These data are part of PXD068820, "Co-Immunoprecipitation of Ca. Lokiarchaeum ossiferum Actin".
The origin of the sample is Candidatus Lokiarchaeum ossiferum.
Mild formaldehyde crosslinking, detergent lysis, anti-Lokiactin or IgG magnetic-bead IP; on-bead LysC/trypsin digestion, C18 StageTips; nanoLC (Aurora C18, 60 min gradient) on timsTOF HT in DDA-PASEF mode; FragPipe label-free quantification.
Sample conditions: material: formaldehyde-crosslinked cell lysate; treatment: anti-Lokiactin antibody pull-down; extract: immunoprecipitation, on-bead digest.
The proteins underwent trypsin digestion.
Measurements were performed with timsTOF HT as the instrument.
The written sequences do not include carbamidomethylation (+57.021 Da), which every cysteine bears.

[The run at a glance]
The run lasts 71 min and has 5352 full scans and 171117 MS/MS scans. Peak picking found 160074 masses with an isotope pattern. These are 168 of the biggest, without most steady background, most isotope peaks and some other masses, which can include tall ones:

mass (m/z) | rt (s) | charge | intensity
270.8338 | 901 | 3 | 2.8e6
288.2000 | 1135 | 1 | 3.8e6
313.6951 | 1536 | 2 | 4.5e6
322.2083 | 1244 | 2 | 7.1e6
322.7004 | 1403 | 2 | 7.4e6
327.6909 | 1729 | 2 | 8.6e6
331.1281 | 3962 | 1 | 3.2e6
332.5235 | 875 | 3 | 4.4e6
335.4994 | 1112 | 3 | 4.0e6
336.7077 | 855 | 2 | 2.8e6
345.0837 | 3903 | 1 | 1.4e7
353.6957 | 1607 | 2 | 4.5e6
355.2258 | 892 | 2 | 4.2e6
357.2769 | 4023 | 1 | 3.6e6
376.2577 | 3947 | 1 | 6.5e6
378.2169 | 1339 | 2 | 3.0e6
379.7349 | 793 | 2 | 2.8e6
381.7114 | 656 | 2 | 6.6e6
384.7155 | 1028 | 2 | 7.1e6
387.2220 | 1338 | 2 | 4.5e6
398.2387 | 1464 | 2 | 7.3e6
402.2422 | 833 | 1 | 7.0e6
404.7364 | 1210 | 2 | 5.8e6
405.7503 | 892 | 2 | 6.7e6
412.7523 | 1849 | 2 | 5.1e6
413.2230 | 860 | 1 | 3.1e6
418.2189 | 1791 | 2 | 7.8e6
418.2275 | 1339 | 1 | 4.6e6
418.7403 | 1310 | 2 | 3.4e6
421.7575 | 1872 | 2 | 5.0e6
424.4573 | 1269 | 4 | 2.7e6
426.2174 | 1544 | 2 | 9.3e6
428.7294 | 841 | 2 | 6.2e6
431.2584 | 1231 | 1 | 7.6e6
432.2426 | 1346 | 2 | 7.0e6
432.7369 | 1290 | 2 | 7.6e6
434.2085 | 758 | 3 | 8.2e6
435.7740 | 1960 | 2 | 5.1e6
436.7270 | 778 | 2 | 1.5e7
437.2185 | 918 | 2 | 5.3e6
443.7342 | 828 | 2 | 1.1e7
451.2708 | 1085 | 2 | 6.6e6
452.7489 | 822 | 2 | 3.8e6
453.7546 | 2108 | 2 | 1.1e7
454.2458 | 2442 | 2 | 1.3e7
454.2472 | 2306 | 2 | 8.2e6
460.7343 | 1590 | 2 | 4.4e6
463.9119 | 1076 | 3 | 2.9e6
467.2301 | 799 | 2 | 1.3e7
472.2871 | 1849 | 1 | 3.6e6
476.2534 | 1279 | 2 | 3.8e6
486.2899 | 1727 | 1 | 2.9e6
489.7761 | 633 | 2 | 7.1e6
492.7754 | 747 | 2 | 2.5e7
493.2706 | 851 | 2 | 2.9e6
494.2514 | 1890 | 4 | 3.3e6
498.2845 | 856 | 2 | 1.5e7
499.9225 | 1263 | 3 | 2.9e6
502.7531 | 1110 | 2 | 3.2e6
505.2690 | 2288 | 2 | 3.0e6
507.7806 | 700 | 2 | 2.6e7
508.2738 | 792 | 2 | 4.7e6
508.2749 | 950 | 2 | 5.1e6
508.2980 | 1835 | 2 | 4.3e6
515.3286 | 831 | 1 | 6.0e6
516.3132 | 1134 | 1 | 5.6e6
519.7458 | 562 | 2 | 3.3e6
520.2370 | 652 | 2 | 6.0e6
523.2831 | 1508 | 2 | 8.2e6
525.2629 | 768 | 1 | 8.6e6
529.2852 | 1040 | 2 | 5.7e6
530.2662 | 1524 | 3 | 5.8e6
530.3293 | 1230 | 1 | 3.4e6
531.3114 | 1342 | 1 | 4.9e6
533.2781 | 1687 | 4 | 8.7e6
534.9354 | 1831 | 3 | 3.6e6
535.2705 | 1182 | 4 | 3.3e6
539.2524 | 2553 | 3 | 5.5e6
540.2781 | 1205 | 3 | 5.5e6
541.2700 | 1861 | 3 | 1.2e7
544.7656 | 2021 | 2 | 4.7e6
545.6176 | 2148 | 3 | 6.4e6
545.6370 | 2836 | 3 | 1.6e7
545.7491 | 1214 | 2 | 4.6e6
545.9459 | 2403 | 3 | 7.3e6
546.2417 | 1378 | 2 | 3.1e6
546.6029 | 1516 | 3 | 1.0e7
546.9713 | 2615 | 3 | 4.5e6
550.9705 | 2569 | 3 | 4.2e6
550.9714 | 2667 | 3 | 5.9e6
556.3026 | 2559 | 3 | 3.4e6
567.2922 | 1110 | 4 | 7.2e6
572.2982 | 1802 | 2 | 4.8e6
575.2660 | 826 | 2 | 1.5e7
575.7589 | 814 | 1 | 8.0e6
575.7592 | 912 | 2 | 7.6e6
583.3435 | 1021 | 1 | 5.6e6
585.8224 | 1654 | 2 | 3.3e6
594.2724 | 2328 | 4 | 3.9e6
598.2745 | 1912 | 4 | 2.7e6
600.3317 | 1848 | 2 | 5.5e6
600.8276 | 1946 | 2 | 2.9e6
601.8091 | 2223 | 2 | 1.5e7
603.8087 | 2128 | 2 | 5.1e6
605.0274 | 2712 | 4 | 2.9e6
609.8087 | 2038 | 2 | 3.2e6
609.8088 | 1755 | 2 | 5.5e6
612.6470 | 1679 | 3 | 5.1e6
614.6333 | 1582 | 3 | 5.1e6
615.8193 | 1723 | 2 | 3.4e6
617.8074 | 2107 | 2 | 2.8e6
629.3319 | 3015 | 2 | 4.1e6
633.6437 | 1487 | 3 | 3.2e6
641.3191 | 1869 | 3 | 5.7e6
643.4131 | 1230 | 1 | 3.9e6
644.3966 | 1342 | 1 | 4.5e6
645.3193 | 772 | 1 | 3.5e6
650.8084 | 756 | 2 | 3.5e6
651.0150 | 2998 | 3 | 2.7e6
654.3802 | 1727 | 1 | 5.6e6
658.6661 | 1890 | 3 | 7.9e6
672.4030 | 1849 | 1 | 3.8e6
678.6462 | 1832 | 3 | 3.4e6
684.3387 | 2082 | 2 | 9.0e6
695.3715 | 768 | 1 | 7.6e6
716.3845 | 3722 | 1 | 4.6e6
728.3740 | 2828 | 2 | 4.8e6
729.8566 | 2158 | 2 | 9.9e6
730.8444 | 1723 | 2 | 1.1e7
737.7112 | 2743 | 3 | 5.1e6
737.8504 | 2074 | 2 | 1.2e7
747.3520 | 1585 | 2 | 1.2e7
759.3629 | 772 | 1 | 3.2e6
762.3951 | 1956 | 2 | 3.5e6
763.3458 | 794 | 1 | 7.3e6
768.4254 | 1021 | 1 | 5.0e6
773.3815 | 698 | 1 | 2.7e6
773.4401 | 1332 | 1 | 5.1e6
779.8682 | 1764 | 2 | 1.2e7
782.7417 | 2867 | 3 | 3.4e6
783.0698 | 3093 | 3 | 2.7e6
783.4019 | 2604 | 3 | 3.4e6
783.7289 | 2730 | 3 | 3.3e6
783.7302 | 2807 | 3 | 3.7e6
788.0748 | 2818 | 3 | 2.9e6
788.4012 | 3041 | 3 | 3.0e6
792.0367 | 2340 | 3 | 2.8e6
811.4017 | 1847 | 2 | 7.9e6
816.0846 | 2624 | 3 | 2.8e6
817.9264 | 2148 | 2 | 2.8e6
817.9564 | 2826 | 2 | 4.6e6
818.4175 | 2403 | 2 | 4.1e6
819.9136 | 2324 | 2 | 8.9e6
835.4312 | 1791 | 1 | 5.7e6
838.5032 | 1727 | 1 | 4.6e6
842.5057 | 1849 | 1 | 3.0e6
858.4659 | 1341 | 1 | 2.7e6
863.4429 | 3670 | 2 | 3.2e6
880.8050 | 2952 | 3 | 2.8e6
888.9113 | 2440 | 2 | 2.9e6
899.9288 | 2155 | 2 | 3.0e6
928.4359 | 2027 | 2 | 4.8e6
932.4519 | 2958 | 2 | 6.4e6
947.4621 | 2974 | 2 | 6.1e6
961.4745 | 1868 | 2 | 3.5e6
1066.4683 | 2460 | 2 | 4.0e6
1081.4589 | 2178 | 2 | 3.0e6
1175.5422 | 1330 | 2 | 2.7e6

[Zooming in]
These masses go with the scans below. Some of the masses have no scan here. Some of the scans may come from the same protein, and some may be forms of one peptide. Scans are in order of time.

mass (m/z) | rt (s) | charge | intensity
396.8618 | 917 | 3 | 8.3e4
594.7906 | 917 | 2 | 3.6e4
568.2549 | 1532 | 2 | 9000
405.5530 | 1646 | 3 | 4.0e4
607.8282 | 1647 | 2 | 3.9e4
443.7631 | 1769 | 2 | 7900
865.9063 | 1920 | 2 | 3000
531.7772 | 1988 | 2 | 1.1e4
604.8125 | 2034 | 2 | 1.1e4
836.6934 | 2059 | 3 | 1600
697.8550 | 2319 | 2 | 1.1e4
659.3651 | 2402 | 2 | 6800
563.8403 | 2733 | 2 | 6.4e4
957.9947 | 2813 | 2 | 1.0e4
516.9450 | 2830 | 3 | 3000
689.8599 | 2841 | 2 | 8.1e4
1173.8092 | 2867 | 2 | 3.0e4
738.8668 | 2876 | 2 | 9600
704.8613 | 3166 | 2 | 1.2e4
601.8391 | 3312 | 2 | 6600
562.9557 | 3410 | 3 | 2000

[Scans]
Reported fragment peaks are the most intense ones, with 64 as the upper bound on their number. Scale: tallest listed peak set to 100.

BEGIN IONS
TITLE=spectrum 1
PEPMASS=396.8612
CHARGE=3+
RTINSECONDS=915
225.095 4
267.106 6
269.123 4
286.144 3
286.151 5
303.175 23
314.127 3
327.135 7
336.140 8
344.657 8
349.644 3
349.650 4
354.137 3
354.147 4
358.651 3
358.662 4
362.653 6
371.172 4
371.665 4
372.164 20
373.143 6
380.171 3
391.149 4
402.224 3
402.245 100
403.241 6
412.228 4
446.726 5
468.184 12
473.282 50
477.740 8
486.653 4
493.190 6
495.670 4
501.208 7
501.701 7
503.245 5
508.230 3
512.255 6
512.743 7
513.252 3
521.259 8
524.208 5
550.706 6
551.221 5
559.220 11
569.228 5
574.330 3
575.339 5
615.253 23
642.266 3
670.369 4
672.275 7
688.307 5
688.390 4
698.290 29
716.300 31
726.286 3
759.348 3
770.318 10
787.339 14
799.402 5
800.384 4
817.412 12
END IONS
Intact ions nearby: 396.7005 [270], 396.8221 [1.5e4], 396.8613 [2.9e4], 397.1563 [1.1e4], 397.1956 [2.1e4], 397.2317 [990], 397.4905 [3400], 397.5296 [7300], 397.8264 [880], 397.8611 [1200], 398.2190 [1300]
Best match: FSHENTAVQR - confident
Protein: NAD(P)H-quinone oxidoreductase subunit I, chloroplastic (NEF87_001209, A0ABY6HR14)
Assigned peaks: int. HE (267.11), y2-17 (286.15), y2 (303.18), b6-18^2+ (349.65), int. SHE (354.14), b6^2+ (358.65), b3 (372.16), y3 (402.25), int. SHEN (468.18), y4 (473.28), y8^2+ (477.74), b4 (501.21), y9-18^2+ (512.26), y9-17^2+ (512.74), y9^2+ (521.26), y5 (574.33), b5 (615.25), y6-18 (670.37), a6 (688.31), b6-18 (698.29), b6 (716.30), b7-17 (770.32), b7 (787.34), y7-18 (799.40), y7-17 (800.38), y7 (817.41)

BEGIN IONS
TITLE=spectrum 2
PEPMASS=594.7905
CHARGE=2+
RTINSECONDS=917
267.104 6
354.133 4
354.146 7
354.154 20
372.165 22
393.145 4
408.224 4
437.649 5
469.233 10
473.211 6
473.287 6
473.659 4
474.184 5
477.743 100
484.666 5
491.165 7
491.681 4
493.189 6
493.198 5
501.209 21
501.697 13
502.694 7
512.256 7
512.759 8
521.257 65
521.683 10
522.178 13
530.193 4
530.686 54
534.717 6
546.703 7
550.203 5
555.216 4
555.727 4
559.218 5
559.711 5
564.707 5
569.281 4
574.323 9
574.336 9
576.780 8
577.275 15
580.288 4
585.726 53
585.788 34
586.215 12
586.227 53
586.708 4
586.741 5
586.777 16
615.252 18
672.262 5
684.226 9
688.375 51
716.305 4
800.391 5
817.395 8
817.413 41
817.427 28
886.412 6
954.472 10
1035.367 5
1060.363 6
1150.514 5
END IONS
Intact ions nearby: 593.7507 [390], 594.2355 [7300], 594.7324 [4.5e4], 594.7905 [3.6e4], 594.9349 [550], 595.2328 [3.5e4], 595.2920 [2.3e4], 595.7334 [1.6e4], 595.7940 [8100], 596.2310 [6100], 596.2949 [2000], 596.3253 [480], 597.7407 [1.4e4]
The same neutral mass as scan 1, at another charge and at about the same time. The peaks in common include that scan's b4, b5, b6, y4, y5, y7, y8^2+ and y9^2+.
Best match: FSHENTAVQR - confident
Protein: NAD(P)H-quinone oxidoreductase subunit I, chloroplastic (NEF87_001209, A0ABY6HR14)
Assigned peaks: b3-18 (354.15), b3 (372.17), y8-17^2+ (469.23), a4 (473.21), y4 (473.29), y8^2+ (477.74), b4 (501.21), y9-18^2+ (512.26), y9-18^2+ isotope (512.76), y9^2+ (521.26), y5 (574.34), prec-18^2+ (585.79), b5 (615.25), y6 (688.38), b6 (716.31), y7-17 (800.39), y7 (817.41), b8 (886.41), y8 (954.47)

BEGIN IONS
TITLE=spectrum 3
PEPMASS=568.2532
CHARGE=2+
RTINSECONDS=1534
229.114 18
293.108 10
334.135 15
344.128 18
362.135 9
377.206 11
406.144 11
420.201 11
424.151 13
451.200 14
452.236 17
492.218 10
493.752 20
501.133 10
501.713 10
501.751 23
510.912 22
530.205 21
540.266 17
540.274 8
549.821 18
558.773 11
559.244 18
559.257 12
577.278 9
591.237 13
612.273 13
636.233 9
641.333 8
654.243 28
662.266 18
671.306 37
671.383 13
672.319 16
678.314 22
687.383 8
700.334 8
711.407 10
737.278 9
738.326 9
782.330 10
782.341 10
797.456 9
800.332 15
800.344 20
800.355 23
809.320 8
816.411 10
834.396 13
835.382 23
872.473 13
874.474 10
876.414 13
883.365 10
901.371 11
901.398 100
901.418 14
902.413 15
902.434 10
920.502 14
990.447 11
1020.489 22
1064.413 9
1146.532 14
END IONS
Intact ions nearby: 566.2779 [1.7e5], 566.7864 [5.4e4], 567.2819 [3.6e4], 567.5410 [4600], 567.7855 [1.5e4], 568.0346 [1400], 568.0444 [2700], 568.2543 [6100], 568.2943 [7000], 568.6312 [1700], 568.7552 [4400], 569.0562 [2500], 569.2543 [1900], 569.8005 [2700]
Best match: AYTEMYETK - confident
Protein: Fatty acid oxidation complex subunit alpha (NEF87_005038, A0ABY6HZE6)
Assigned peaks: int. TEM-18 (344.13), int. TEM (362.14), y3 (377.21), int. EMY-18 (406.14), int. EMY (424.15), y7^2+ (451.20), y4 (540.27), prec-18^2+ (559.24), y5 (671.31), y6-18 (782.34), y6 (800.36), y7 (901.40)

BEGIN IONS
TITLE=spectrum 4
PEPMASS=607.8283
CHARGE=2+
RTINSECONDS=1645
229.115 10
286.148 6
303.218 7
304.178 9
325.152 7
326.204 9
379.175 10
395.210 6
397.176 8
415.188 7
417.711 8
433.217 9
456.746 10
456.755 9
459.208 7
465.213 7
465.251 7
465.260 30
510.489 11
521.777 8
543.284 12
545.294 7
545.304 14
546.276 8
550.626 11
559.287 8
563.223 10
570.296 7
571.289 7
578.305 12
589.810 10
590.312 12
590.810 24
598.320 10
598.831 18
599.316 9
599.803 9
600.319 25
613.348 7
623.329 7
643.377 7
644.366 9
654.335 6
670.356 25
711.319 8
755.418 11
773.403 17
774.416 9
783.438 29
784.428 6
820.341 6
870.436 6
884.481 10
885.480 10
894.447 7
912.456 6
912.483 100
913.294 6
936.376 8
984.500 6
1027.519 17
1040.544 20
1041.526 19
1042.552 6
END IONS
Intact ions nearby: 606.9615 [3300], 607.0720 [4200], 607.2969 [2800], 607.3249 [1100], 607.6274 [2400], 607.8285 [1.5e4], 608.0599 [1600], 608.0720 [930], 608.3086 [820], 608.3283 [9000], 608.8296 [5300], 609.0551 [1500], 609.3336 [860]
Best match: GLDREVLEQR - confident
Protein: NAD(P)H-quinone oxidoreductase subunit I, chloroplastic (NEF87_001209, A0ABY6HR14)
Assigned peaks: b5^2+ (286.15), y3-17 (415.19), b8^2+ (456.75), y7^2+ (465.26), y4 (545.30), b5 (571.29), prec-18^2+ (598.83), prec-17^2+ (599.32), y5 (644.37), b6 (670.36), y6-18 (755.42), y6 (773.40), b7 (783.44), b8 (912.48), y8-17 (1027.52), b9 (1040.54)

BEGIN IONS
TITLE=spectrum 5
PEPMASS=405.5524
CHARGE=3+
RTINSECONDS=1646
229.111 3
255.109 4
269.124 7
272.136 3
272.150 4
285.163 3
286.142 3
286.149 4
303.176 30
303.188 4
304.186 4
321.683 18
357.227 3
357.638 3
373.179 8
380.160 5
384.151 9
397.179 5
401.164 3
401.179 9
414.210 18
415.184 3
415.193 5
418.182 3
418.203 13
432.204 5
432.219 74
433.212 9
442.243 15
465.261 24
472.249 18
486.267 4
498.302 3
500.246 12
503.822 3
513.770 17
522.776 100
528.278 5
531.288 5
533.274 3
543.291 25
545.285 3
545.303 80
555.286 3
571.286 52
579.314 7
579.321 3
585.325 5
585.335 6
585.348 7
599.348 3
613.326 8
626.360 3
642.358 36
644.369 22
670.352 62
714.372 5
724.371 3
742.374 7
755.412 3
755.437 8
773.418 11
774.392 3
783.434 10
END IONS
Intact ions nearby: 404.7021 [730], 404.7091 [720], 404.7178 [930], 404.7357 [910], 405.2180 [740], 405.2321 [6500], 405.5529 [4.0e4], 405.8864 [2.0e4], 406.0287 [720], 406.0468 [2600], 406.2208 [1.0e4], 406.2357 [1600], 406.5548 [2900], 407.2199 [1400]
Same neutral mass as scan 4, at another charge and at about the same time. Recurring here: that scan's b5, b5^2+, b6, b7, y4, y5, y6 and y7^2+.
Best match: GLDREVLEQR - confident
Protein: NAD(P)H-quinone oxidoreductase subunit I, chloroplastic (NEF87_001209, A0ABY6HR14)
Assigned peaks: int. DR (272.14), b3 (286.14), b5^2+ (286.15), y2 (303.18), int. DRE (401.18), y3-18 (414.21), y3-17 (415.19), y3 (432.22), b4 (442.24), y7^2+ (465.26), int. REVL (498.30), int. DREV (500.25), y8-18^2+ (513.77), y8^2+ (522.78), y4-17 (528.28), a5 (543.29), y4 (545.30), b5 (571.29), y9^2+ (579.32), y5-18 (626.36), a6 (642.36), y5 (644.37), b6 (670.35), y6-18 (755.41), a7 (755.44), y6 (773.42), b7 (783.43)

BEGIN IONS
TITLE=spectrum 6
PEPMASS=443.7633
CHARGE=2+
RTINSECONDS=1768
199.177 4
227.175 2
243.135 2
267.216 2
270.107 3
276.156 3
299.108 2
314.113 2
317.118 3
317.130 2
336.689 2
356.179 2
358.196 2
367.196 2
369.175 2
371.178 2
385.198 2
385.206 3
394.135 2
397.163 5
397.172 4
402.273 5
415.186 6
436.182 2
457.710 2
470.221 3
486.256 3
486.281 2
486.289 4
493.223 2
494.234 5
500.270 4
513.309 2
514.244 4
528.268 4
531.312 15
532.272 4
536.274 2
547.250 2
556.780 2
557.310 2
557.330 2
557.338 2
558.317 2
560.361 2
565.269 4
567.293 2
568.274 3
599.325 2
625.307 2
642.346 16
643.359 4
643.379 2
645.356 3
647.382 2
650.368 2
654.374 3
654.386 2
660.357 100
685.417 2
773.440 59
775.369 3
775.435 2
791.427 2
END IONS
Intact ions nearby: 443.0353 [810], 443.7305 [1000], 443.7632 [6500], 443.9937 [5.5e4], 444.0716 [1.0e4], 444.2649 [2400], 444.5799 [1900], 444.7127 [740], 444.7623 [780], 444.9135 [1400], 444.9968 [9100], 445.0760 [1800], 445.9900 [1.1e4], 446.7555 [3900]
Best match: LLEEGVVK - leaning
Protein: Fatty acid oxidation complex subunit alpha (NEF87_005038, A0ABY6HZE6), if the peptide is right
Assigned peaks: a2 (199.18), b2 (227.18), int. LE (243.14), int. EGVV (385.21), y4 (402.27), int. EEGV (415.19), y5-18 (513.31), y5 (531.31), y6-18 (642.35), y6 (660.36), y7 (773.44)

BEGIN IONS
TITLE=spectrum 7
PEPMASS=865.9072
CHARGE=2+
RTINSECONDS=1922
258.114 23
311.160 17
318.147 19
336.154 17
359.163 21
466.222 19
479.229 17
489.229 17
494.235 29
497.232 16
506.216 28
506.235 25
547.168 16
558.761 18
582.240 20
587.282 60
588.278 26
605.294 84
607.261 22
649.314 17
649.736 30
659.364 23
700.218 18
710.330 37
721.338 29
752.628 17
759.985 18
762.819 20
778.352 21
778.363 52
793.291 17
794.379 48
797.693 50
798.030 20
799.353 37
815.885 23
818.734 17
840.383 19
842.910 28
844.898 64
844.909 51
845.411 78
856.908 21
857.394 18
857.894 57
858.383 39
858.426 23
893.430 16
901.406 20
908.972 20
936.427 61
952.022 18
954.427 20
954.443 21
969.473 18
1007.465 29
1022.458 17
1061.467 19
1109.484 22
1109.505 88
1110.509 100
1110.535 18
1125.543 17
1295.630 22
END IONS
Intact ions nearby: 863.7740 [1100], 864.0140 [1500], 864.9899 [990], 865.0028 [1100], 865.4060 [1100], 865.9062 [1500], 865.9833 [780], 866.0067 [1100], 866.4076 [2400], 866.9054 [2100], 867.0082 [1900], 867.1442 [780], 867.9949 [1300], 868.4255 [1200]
Best match: TSFTSVSRSGGGGGGGFGR - tentative
Protein: Keratin, type II cytoskeletal 5 (KRT5, P13647, Homo sapiens) (or a close relative), a common contaminant, if the peptide is right
Assigned peaks: b3-18 (318.15), b3 (336.15), b10-17^2+ (497.23), b5-18 (506.22), b6-18 (605.29), b7 (710.33), y9 (721.34), y10 (778.36), prec-18^2+ (856.91), prec-17^2+ (857.39), b9-17 (936.43)

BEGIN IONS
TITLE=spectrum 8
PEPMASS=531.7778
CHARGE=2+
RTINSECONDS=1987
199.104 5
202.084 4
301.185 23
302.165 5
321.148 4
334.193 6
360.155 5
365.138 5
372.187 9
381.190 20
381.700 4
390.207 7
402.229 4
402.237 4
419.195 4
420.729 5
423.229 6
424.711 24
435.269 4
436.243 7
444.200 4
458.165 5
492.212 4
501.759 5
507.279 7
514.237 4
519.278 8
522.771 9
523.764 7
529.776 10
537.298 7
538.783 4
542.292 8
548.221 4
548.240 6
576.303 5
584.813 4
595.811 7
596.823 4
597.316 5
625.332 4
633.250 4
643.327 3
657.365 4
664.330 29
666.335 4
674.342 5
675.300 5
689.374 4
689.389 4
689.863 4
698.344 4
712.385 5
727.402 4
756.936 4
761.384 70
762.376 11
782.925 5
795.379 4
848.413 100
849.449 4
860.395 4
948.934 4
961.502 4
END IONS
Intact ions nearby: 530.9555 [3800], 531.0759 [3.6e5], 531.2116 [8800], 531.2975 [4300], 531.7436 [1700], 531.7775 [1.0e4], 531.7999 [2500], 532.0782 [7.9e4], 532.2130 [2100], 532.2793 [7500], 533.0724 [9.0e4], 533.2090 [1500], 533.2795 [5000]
Best match: TLSPDFTPGK - confident
Protein: Fatty acid oxidation complex subunit alpha (NEF87_005038, A0ABY6HZE6)
Assigned peaks: y3 (301.19), int. PDF (360.16), y7-18^2+ (372.19), y7^2+ (381.19), y4 (402.24), y8^2+ (424.71), prec-18^2+ (522.77), y6 (664.33), y7 (761.38), b7 (762.38), y8 (848.41), y9 (961.50)

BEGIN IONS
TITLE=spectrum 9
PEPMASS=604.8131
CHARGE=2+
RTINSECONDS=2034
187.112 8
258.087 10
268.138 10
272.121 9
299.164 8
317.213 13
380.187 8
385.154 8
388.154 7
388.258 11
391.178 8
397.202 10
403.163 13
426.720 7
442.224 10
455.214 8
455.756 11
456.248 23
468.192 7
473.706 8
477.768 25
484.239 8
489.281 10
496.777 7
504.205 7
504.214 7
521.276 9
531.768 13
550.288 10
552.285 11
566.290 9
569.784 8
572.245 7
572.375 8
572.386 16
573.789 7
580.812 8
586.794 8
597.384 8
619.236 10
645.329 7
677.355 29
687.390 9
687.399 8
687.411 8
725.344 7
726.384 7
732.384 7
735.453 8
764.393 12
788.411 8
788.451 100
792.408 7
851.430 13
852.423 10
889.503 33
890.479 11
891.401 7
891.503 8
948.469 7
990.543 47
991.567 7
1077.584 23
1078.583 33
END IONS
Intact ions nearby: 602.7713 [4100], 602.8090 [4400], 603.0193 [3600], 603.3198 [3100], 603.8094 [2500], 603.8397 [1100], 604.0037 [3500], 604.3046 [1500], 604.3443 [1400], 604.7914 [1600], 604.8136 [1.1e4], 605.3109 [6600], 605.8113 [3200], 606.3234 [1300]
Best match: MSTTTDLAAAVK - confident
Protein: Fatty acid oxidation complex subunit alpha (NEF87_005038, A0ABY6HZE6)
Assigned peaks: y3 (317.21), y4 (388.26), b4-18 (403.16), b5-18 (504.21), y6 (572.38), b6-18 (619.24), y7 (687.40), y8 (788.45), y9 (889.50), y10 (990.54), y11 (1077.58)

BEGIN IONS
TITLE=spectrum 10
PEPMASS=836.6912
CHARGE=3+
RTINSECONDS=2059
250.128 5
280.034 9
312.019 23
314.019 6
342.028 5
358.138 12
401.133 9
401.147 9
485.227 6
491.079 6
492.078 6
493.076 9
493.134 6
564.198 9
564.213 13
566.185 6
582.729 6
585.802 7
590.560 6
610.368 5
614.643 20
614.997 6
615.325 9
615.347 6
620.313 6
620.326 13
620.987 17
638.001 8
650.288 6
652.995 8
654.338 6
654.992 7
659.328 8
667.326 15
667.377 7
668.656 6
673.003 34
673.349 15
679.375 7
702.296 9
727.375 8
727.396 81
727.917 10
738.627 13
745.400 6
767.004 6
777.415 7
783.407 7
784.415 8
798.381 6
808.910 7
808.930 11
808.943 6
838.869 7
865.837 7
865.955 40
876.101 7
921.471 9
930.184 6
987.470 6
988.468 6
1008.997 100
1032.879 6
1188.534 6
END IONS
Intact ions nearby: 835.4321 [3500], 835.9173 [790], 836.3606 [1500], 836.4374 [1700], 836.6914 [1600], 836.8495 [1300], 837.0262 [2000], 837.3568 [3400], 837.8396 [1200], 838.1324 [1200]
Best match: unknown

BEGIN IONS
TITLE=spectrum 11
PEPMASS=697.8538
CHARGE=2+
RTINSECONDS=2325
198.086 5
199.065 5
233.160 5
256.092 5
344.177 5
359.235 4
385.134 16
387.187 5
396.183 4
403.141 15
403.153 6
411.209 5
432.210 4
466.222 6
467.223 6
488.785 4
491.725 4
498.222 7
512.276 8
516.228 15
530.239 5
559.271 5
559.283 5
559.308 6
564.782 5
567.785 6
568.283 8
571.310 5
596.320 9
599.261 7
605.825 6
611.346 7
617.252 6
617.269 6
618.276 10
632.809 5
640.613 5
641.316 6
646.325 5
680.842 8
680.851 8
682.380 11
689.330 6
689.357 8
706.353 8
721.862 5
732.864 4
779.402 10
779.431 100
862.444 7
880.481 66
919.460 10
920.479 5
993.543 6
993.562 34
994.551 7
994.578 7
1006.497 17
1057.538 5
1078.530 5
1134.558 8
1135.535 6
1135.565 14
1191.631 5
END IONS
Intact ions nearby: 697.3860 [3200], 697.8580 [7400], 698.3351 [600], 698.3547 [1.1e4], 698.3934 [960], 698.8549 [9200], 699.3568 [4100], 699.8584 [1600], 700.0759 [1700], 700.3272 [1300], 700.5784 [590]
Best match: IFGASGGVM[Oxidation]EAALR - confident
Protein: NAD(P)H-quinone oxidoreductase subunit I, chloroplastic (NEF87_001209, A0ABY6HR14)
Assigned peaks: a2 (233.16), y3 (359.24), y12-17^2+ (559.27), y12^2+ (567.79), y12^2+ isotope (568.28), y13-17^2+ (632.81), y13^2+ (641.32), y6-17 (689.33), b8 (689.36), y6 (706.35), y8 (862.44), y9 (919.46), y10 (1006.50), y12 (1134.56)

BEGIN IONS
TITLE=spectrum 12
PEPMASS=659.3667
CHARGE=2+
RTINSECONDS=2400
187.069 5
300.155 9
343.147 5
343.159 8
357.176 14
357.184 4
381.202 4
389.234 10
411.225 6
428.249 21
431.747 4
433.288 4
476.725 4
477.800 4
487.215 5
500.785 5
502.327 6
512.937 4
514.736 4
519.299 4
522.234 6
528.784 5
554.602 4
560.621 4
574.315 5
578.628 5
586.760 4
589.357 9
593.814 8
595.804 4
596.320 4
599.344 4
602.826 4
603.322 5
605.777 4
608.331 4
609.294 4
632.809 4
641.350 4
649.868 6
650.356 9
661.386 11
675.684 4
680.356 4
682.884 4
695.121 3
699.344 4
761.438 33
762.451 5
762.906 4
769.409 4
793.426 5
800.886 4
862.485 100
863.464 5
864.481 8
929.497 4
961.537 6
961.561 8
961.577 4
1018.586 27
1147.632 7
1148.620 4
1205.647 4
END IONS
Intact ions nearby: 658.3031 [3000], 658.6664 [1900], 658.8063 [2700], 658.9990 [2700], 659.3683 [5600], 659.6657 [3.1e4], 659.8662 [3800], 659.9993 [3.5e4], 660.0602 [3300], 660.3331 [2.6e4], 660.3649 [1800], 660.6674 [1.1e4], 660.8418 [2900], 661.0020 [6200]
Best match: LGEGVTTASILEK - confident
Protein: Fatty acid oxidation complex subunit alpha (NEF87_005038, A0ABY6HZE6)
Assigned peaks: b3 (300.16), b4 (357.18), y3 (389.23), y8^2+ (431.75), y10-18^2+ (500.79), y4 (502.33), y11^2+ (574.32), y5 (589.36), y12-18^2+ (593.81), y12^2+ (602.83), y12^2+ isotope (603.32), prec-18^2+ (650.36), y7 (761.44), y8 (862.49), b10 (929.50), y9 (961.56), y10 (1018.59), y11 (1147.63)

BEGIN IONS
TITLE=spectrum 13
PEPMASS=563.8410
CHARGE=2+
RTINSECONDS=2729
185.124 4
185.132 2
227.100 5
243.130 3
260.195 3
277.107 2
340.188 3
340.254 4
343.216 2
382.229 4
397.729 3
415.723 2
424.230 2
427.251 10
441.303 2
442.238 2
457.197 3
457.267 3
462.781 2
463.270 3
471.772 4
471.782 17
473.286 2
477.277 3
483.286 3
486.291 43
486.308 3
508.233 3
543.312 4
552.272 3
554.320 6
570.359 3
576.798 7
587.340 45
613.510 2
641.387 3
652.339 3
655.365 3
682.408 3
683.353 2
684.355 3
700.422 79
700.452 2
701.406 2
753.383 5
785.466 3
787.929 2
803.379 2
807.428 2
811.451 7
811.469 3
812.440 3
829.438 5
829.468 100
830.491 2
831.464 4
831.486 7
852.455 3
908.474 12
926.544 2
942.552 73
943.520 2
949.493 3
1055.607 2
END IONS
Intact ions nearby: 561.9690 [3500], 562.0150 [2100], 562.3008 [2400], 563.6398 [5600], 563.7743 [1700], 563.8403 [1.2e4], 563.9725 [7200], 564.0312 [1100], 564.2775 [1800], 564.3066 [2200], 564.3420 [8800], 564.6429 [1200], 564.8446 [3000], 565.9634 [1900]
Best match: AIIEITPEIK - confident
Protein: NAD(P)H-quinone oxidoreductase subunit I, chloroplastic (NEF87_001209, A0ABY6HR14)
Assigned peaks: b2 (185.13), y2 (260.20), int. PEI (340.19), b4 (427.25), int. IEIT (457.27), y8-18^2+ (462.78), y8-17^2+ (463.27), y8^2+ (471.78), y4 (486.29), y5 (587.34), b6 (641.39), y6-18 (682.41), y6 (700.42), y7-18 (811.45), y7-17 (812.44), y7 (829.47), y8 (942.55)

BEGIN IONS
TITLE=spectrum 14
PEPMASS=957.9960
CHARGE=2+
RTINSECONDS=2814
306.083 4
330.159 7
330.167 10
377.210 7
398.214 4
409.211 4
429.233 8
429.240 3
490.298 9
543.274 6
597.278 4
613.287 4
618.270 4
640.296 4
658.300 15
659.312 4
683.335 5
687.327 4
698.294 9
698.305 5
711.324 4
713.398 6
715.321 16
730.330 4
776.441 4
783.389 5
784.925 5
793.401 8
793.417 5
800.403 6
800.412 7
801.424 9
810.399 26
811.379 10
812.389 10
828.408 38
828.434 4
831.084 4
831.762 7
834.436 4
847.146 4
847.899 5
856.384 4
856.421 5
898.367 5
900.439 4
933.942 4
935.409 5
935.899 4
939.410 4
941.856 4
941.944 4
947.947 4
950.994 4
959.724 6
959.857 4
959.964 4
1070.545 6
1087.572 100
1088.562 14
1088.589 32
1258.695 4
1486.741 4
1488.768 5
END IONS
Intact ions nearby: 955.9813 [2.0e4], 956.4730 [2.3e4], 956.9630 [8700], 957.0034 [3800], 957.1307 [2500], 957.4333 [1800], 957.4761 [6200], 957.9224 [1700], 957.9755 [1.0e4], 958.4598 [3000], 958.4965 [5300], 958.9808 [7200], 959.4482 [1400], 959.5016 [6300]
Best match: TDLVNDGLPNTDAVLTTR - fairly confident
Protein: NAD(P)H-quinone oxidoreductase subunit I, chloroplastic (NEF87_001209, A0ABY6HR14)
Assigned peaks: b3 (330.17), y3 (377.21), b4 (429.23), y4 (490.30), b5 (543.27), b6-18 (640.30), b6 (658.30), a7 (687.33), b7-17 (698.29), b7 (715.32), y15^2+ (793.42), a8 (800.41), b8-18 (810.40), b8-17 (811.38), b8-17 isotope (812.39), b8 (828.41), y10-17 (1070.55), y10 (1087.57), y14 (1486.74)

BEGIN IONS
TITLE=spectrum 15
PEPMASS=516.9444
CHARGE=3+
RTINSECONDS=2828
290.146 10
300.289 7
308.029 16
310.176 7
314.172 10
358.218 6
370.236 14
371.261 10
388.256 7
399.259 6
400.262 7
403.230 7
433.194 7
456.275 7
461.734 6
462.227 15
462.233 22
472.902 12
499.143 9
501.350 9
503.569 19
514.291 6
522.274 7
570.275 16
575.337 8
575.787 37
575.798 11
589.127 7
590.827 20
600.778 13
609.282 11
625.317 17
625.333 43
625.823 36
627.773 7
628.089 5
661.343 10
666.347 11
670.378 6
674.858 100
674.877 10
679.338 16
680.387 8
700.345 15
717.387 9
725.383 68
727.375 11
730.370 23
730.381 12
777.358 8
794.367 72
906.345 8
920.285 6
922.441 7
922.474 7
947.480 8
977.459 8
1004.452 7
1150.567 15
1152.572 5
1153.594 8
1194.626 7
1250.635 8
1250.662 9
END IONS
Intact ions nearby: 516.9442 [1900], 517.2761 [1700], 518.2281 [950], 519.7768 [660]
Best match: VTVVDIKDEFIDR - confident
Protein: Fatty acid oxidation complex subunit alpha (NEF87_005038, A0ABY6HZE6)
Assigned peaks: y2 (290.15), int. VVD (314.17), b4 (399.26), y3 (403.23), y7^2+ (461.73), b5 (514.29), y9^2+ (575.79), y10^2+ (625.32), y11-17^2+ (666.35), y11^2+ (674.86), y5 (679.34), y12^2+ (725.38), y6 (794.37), y7 (922.47), y9 (1150.57)

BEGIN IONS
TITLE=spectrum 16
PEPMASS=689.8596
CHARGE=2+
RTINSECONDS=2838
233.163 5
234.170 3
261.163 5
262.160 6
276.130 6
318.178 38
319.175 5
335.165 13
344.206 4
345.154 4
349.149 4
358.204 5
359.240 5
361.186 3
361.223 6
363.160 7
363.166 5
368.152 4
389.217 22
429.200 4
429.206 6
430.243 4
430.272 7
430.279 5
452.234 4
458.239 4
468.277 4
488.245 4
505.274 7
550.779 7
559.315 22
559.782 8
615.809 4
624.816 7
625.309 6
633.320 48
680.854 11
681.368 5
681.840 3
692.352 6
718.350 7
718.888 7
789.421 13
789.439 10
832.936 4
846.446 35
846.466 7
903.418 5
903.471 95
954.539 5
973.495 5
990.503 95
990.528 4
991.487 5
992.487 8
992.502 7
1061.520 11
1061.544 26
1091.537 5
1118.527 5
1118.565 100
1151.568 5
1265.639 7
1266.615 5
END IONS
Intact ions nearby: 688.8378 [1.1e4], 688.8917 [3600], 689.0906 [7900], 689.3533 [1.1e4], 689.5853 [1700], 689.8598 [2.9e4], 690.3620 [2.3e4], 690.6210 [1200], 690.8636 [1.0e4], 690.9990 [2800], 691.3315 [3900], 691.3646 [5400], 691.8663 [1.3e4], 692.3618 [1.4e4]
Compared with scan 11, this peptide measures about 15.99 Da lighter. Shared peaks include that scan's y3. Moved by the same mass, divided by the ion's charge: that scan's y8 to 846.45, y9 to 903.47, y10 to 990.50, y12 to 1118.57, y12^2+ to 559.78.
Best match: IFGASGGVMEAALR - confident
Protein: NAD(P)H-quinone oxidoreductase subunit I, chloroplastic (NEF87_001209, A0ABY6HR14)
Assigned peaks: a2 (233.16), b2 (261.16), b3 (318.18), y3 (359.24), a4 (361.22), int. FGAS (363.17), b4 (389.22), y4 (430.28), y9^2+ (452.23), b5-18 (458.24), y12-18^2+ (550.78), y5 (559.32), y12^2+ (559.78), y13-17^2+ (624.82), y13^2+ (633.32), prec-18^2+ (680.85), y7 (789.42), y8 (846.45), y9 (903.47), y10-17 (973.50), y10 (990.50), y11 (1061.54), b12 (1091.54), y12 (1118.57), y13 (1265.64)

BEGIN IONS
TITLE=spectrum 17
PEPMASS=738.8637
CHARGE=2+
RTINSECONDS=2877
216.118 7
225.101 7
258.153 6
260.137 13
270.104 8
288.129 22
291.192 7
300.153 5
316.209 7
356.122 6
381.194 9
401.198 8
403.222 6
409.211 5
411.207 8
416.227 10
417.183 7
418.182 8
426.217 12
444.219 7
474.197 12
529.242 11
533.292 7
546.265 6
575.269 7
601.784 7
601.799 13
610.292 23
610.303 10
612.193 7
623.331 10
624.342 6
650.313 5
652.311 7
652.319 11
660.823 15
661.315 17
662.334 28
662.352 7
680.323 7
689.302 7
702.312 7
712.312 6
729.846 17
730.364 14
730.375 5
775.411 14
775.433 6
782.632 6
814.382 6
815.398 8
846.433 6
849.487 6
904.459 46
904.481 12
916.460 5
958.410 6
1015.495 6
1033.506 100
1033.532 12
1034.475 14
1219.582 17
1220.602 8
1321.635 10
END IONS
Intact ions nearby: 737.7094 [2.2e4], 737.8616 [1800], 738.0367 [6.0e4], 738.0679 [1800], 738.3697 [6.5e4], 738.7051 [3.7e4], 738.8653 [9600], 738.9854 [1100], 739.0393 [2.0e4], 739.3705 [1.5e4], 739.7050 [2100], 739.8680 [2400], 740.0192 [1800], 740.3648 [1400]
Best match: GVTWEELEADTVK - confident
Protein: Fatty acid oxidation complex subunit alpha (NEF87_005038, A0ABY6HZE6)
Assigned peaks: a4 (416.23), b4-18 (426.22), b4 (444.22), y5 (533.29), y10-17^2+ (601.78), y10^2+ (610.29), y11-17^2+ (652.31), y11^2+ (660.82), y6 (662.33), b6 (702.31), prec-18^2+ (729.85), prec-17^2+ (730.36), y7 (775.41), b7 (815.40), y8 (904.46), y9-18 (1015.50), y9 (1033.51), y10 (1219.58)

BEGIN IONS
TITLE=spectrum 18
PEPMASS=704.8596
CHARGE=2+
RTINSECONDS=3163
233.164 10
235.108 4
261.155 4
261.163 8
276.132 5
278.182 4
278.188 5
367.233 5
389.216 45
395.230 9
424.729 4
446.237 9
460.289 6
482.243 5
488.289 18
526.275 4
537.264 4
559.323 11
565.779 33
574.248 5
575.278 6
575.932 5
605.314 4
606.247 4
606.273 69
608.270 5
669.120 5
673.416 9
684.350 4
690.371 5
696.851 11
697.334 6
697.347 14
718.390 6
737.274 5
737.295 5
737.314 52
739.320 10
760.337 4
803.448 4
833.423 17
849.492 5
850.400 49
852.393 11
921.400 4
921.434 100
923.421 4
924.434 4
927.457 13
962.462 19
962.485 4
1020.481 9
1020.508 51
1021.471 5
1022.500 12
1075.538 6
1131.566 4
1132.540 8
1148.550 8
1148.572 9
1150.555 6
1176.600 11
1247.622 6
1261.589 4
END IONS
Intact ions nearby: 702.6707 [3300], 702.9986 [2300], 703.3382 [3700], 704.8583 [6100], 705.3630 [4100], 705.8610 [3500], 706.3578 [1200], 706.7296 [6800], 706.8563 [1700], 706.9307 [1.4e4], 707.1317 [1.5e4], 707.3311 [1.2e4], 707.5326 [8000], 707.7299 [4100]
Best match: IFQVAIMPCMAK - confident
Protein: NAD(P)H-quinone oxidoreductase subunit I, chloroplastic (NEF87_001209, A0ABY6HR14)
Assigned peaks: a2 (233.16), b2 (261.16), int. FQ (276.13), b3 (389.22), int. FQVA (446.24), a4 (460.29), b4 (488.29), b5 (559.32), y5 (606.27), y6 (737.31), b7 (803.45), y7 (850.40), y8 (921.43), y9 (1020.51), y10 (1148.57)

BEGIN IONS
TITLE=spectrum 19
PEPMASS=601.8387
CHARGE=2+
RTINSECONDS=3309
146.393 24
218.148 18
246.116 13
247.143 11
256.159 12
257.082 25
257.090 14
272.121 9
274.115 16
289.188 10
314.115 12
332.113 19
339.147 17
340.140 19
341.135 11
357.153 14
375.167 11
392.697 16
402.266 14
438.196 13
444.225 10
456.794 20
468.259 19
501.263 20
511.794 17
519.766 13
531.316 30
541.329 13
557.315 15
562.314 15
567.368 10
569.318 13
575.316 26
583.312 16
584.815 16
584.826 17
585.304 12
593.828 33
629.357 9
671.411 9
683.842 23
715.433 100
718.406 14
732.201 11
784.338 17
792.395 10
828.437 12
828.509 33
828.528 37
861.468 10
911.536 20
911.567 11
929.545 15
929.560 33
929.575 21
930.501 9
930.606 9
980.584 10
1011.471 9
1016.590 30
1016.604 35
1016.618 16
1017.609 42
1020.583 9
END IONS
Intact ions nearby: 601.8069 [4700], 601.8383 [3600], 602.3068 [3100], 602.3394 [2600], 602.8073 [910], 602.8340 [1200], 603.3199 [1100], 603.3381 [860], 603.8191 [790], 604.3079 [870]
Best match: WSTLLAELAAK - confident
Protein: Fatty acid oxidation complex subunit alpha (NEF87_005038, A0ABY6HZE6)
Assigned peaks: y2 (218.15), b2 (274.12), y3 (289.19), b3-18 (357.15), b3 (375.17), y4 (402.27), y5 (531.32), y7 (715.43), y8 (828.53), y9-18 (911.57), y9 (929.56), y10 (1016.60), y10 isotope (1017.61)

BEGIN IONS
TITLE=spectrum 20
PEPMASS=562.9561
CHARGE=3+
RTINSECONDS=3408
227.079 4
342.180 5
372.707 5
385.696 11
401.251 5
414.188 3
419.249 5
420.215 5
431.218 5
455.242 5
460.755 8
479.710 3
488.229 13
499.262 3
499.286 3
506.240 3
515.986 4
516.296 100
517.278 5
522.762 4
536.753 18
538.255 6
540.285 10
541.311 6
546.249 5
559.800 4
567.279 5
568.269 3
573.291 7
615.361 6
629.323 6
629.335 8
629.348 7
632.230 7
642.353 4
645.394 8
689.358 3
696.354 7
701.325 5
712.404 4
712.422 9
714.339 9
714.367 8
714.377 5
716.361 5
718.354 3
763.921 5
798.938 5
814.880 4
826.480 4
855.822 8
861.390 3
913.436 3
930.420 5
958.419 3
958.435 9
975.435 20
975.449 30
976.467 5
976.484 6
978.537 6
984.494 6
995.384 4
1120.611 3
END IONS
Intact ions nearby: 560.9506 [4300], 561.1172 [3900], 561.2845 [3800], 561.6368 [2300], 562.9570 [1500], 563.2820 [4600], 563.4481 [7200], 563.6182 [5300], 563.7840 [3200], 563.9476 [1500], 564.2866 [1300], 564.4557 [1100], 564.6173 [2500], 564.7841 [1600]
Best match: CVGIHFFNPVPLMR - confident
Protein: Fatty acid oxidation complex subunit alpha (NEF87_005038, A0ABY6HZE6)
Assigned peaks: y3 (419.25), int. GIHF (455.24), b8-17^2+ (479.71), b8^2+ (488.23), y4-17 (499.26), int. FFNP (506.24), y4 (516.30), b9^2+ (536.75), int. HFFN (546.25), b5 (567.28), y5 (615.36), y10^2+ (629.34), y6 (712.42), b6 (714.34), y12^2+ (714.38), y13^2+ (763.92), b8-17 (958.42), b8 (975.45), y9 (1120.61)

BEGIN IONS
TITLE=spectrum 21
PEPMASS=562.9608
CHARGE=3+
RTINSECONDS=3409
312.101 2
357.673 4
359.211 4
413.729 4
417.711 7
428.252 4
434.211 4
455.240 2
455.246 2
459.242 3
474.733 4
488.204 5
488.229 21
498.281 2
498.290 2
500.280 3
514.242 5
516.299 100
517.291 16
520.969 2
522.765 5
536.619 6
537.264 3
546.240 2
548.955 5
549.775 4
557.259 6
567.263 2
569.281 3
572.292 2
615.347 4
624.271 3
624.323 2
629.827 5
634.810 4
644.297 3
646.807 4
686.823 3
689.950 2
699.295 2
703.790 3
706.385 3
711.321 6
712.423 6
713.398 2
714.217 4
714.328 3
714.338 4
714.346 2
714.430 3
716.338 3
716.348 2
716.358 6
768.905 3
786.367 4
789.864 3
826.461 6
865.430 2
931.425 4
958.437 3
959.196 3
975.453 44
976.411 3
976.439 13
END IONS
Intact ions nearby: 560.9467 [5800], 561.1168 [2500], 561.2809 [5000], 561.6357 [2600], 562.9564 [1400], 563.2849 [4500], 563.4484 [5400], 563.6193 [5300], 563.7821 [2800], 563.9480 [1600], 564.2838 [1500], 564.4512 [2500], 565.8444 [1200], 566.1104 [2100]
The same precursor as scan 20 and at about the same time. Shared peaks include that scan's b6, b8, b8^2+, y4 and y6.
Best match: CVGIHFFNPVPLMR - fairly confident
Protein: Fatty acid oxidation complex subunit alpha (NEF87_005038, A0ABY6HZE6)
Assigned peaks: b6^2+ (357.67), y7^2+ (413.73), int. GIHF (455.24), b8^2+ (488.23), y4 (516.30), b5 (567.26), b11^2+ (634.81), y6 (712.42), b6 (714.34), y7 (826.46), b8-17 (958.44), b8 (975.45)

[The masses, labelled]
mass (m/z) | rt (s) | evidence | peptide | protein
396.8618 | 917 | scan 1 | FSHENTAVQR | NAD(P)H-quinone oxidoreductase subunit I, chloroplastic (A0ABY6HR14)
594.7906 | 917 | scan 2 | FSHENTAVQR | NAD(P)H-quinone oxidoreductase subunit I, chloroplastic (A0ABY6HR14)
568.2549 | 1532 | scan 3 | AYTEMYETK | Fatty acid oxidation complex subunit alpha (A0ABY6HZE6)
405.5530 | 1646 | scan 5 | GLDREVLEQR | NAD(P)H-quinone oxidoreductase subunit I, chloroplastic (A0ABY6HR14)
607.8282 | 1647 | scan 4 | GLDREVLEQR | NAD(P)H-quinone oxidoreductase subunit I, chloroplastic (A0ABY6HR14)
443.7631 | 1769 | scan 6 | LLEEGVVK (uncertain) | Fatty acid oxidation complex subunit alpha (A0ABY6HZE6), if the peptide is right
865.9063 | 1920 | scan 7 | TSFTSVSRSGGGGGGGFGR (uncertain) | KRT5 of Homo sapiens (or a close relative), a contaminant, if the peptide is right
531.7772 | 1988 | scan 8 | TLSPDFTPGK | Fatty acid oxidation complex subunit alpha (A0ABY6HZE6)
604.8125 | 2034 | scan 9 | MSTTTDLAAAVK | Fatty acid oxidation complex subunit alpha (A0ABY6HZE6)
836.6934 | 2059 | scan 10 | unknown | -
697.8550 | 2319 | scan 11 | IFGASGGVM[Oxidation]EAALR | NAD(P)H-quinone oxidoreductase subunit I, chloroplastic (A0ABY6HR14)
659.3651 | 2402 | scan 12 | LGEGVTTASILEK | Fatty acid oxidation complex subunit alpha (A0ABY6HZE6)
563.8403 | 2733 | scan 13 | AIIEITPEIK | NAD(P)H-quinone oxidoreductase subunit I, chloroplastic (A0ABY6HR14)
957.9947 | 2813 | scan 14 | TDLVNDGLPNTDAVLTTR | NAD(P)H-quinone oxidoreductase subunit I, chloroplastic (A0ABY6HR14)
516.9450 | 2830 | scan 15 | VTVVDIKDEFIDR | Fatty acid oxidation complex subunit alpha (A0ABY6HZE6)
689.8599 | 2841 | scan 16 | IFGASGGVMEAALR | NAD(P)H-quinone oxidoreductase subunit I, chloroplastic (A0ABY6HR14)
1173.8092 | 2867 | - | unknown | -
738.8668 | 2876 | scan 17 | GVTWEELEADTVK | Fatty acid oxidation complex subunit alpha (A0ABY6HZE6)
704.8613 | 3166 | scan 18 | IFQVAIMPCMAK | NAD(P)H-quinone oxidoreductase subunit I, chloroplastic (A0ABY6HR14)
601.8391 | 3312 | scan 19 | WSTLLAELAAK | Fatty acid oxidation complex subunit alpha (A0ABY6HZE6)
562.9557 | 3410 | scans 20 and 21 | CVGIHFFNPVPLMR | Fatty acid oxidation complex subunit alpha (A0ABY6HZE6)

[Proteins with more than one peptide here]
- Scans 1, 2, 4, 5, 11, 13, 14, 16 and 18: 6 peptides of NAD(P)H-quinone oxidoreductase subunit I, chloroplastic (NEF87_001209, A0ABY6HR14). These scans cover residues 348-359, 366-383, 417-430, 458-467, 515-524 and 539-548 of its 579 residues.
- Scans 3, 8, 9, 12, 15, 17, 19, 20 and 21: 8 peptides of Fatty acid oxidation complex subunit alpha (NEF87_005038, A0ABY6HZE6). These scans cover residues 29-41, 59-83, 138-151, 218-230, 259-277 and 358-368 of its 389 residues. Scan 6 may belong here too.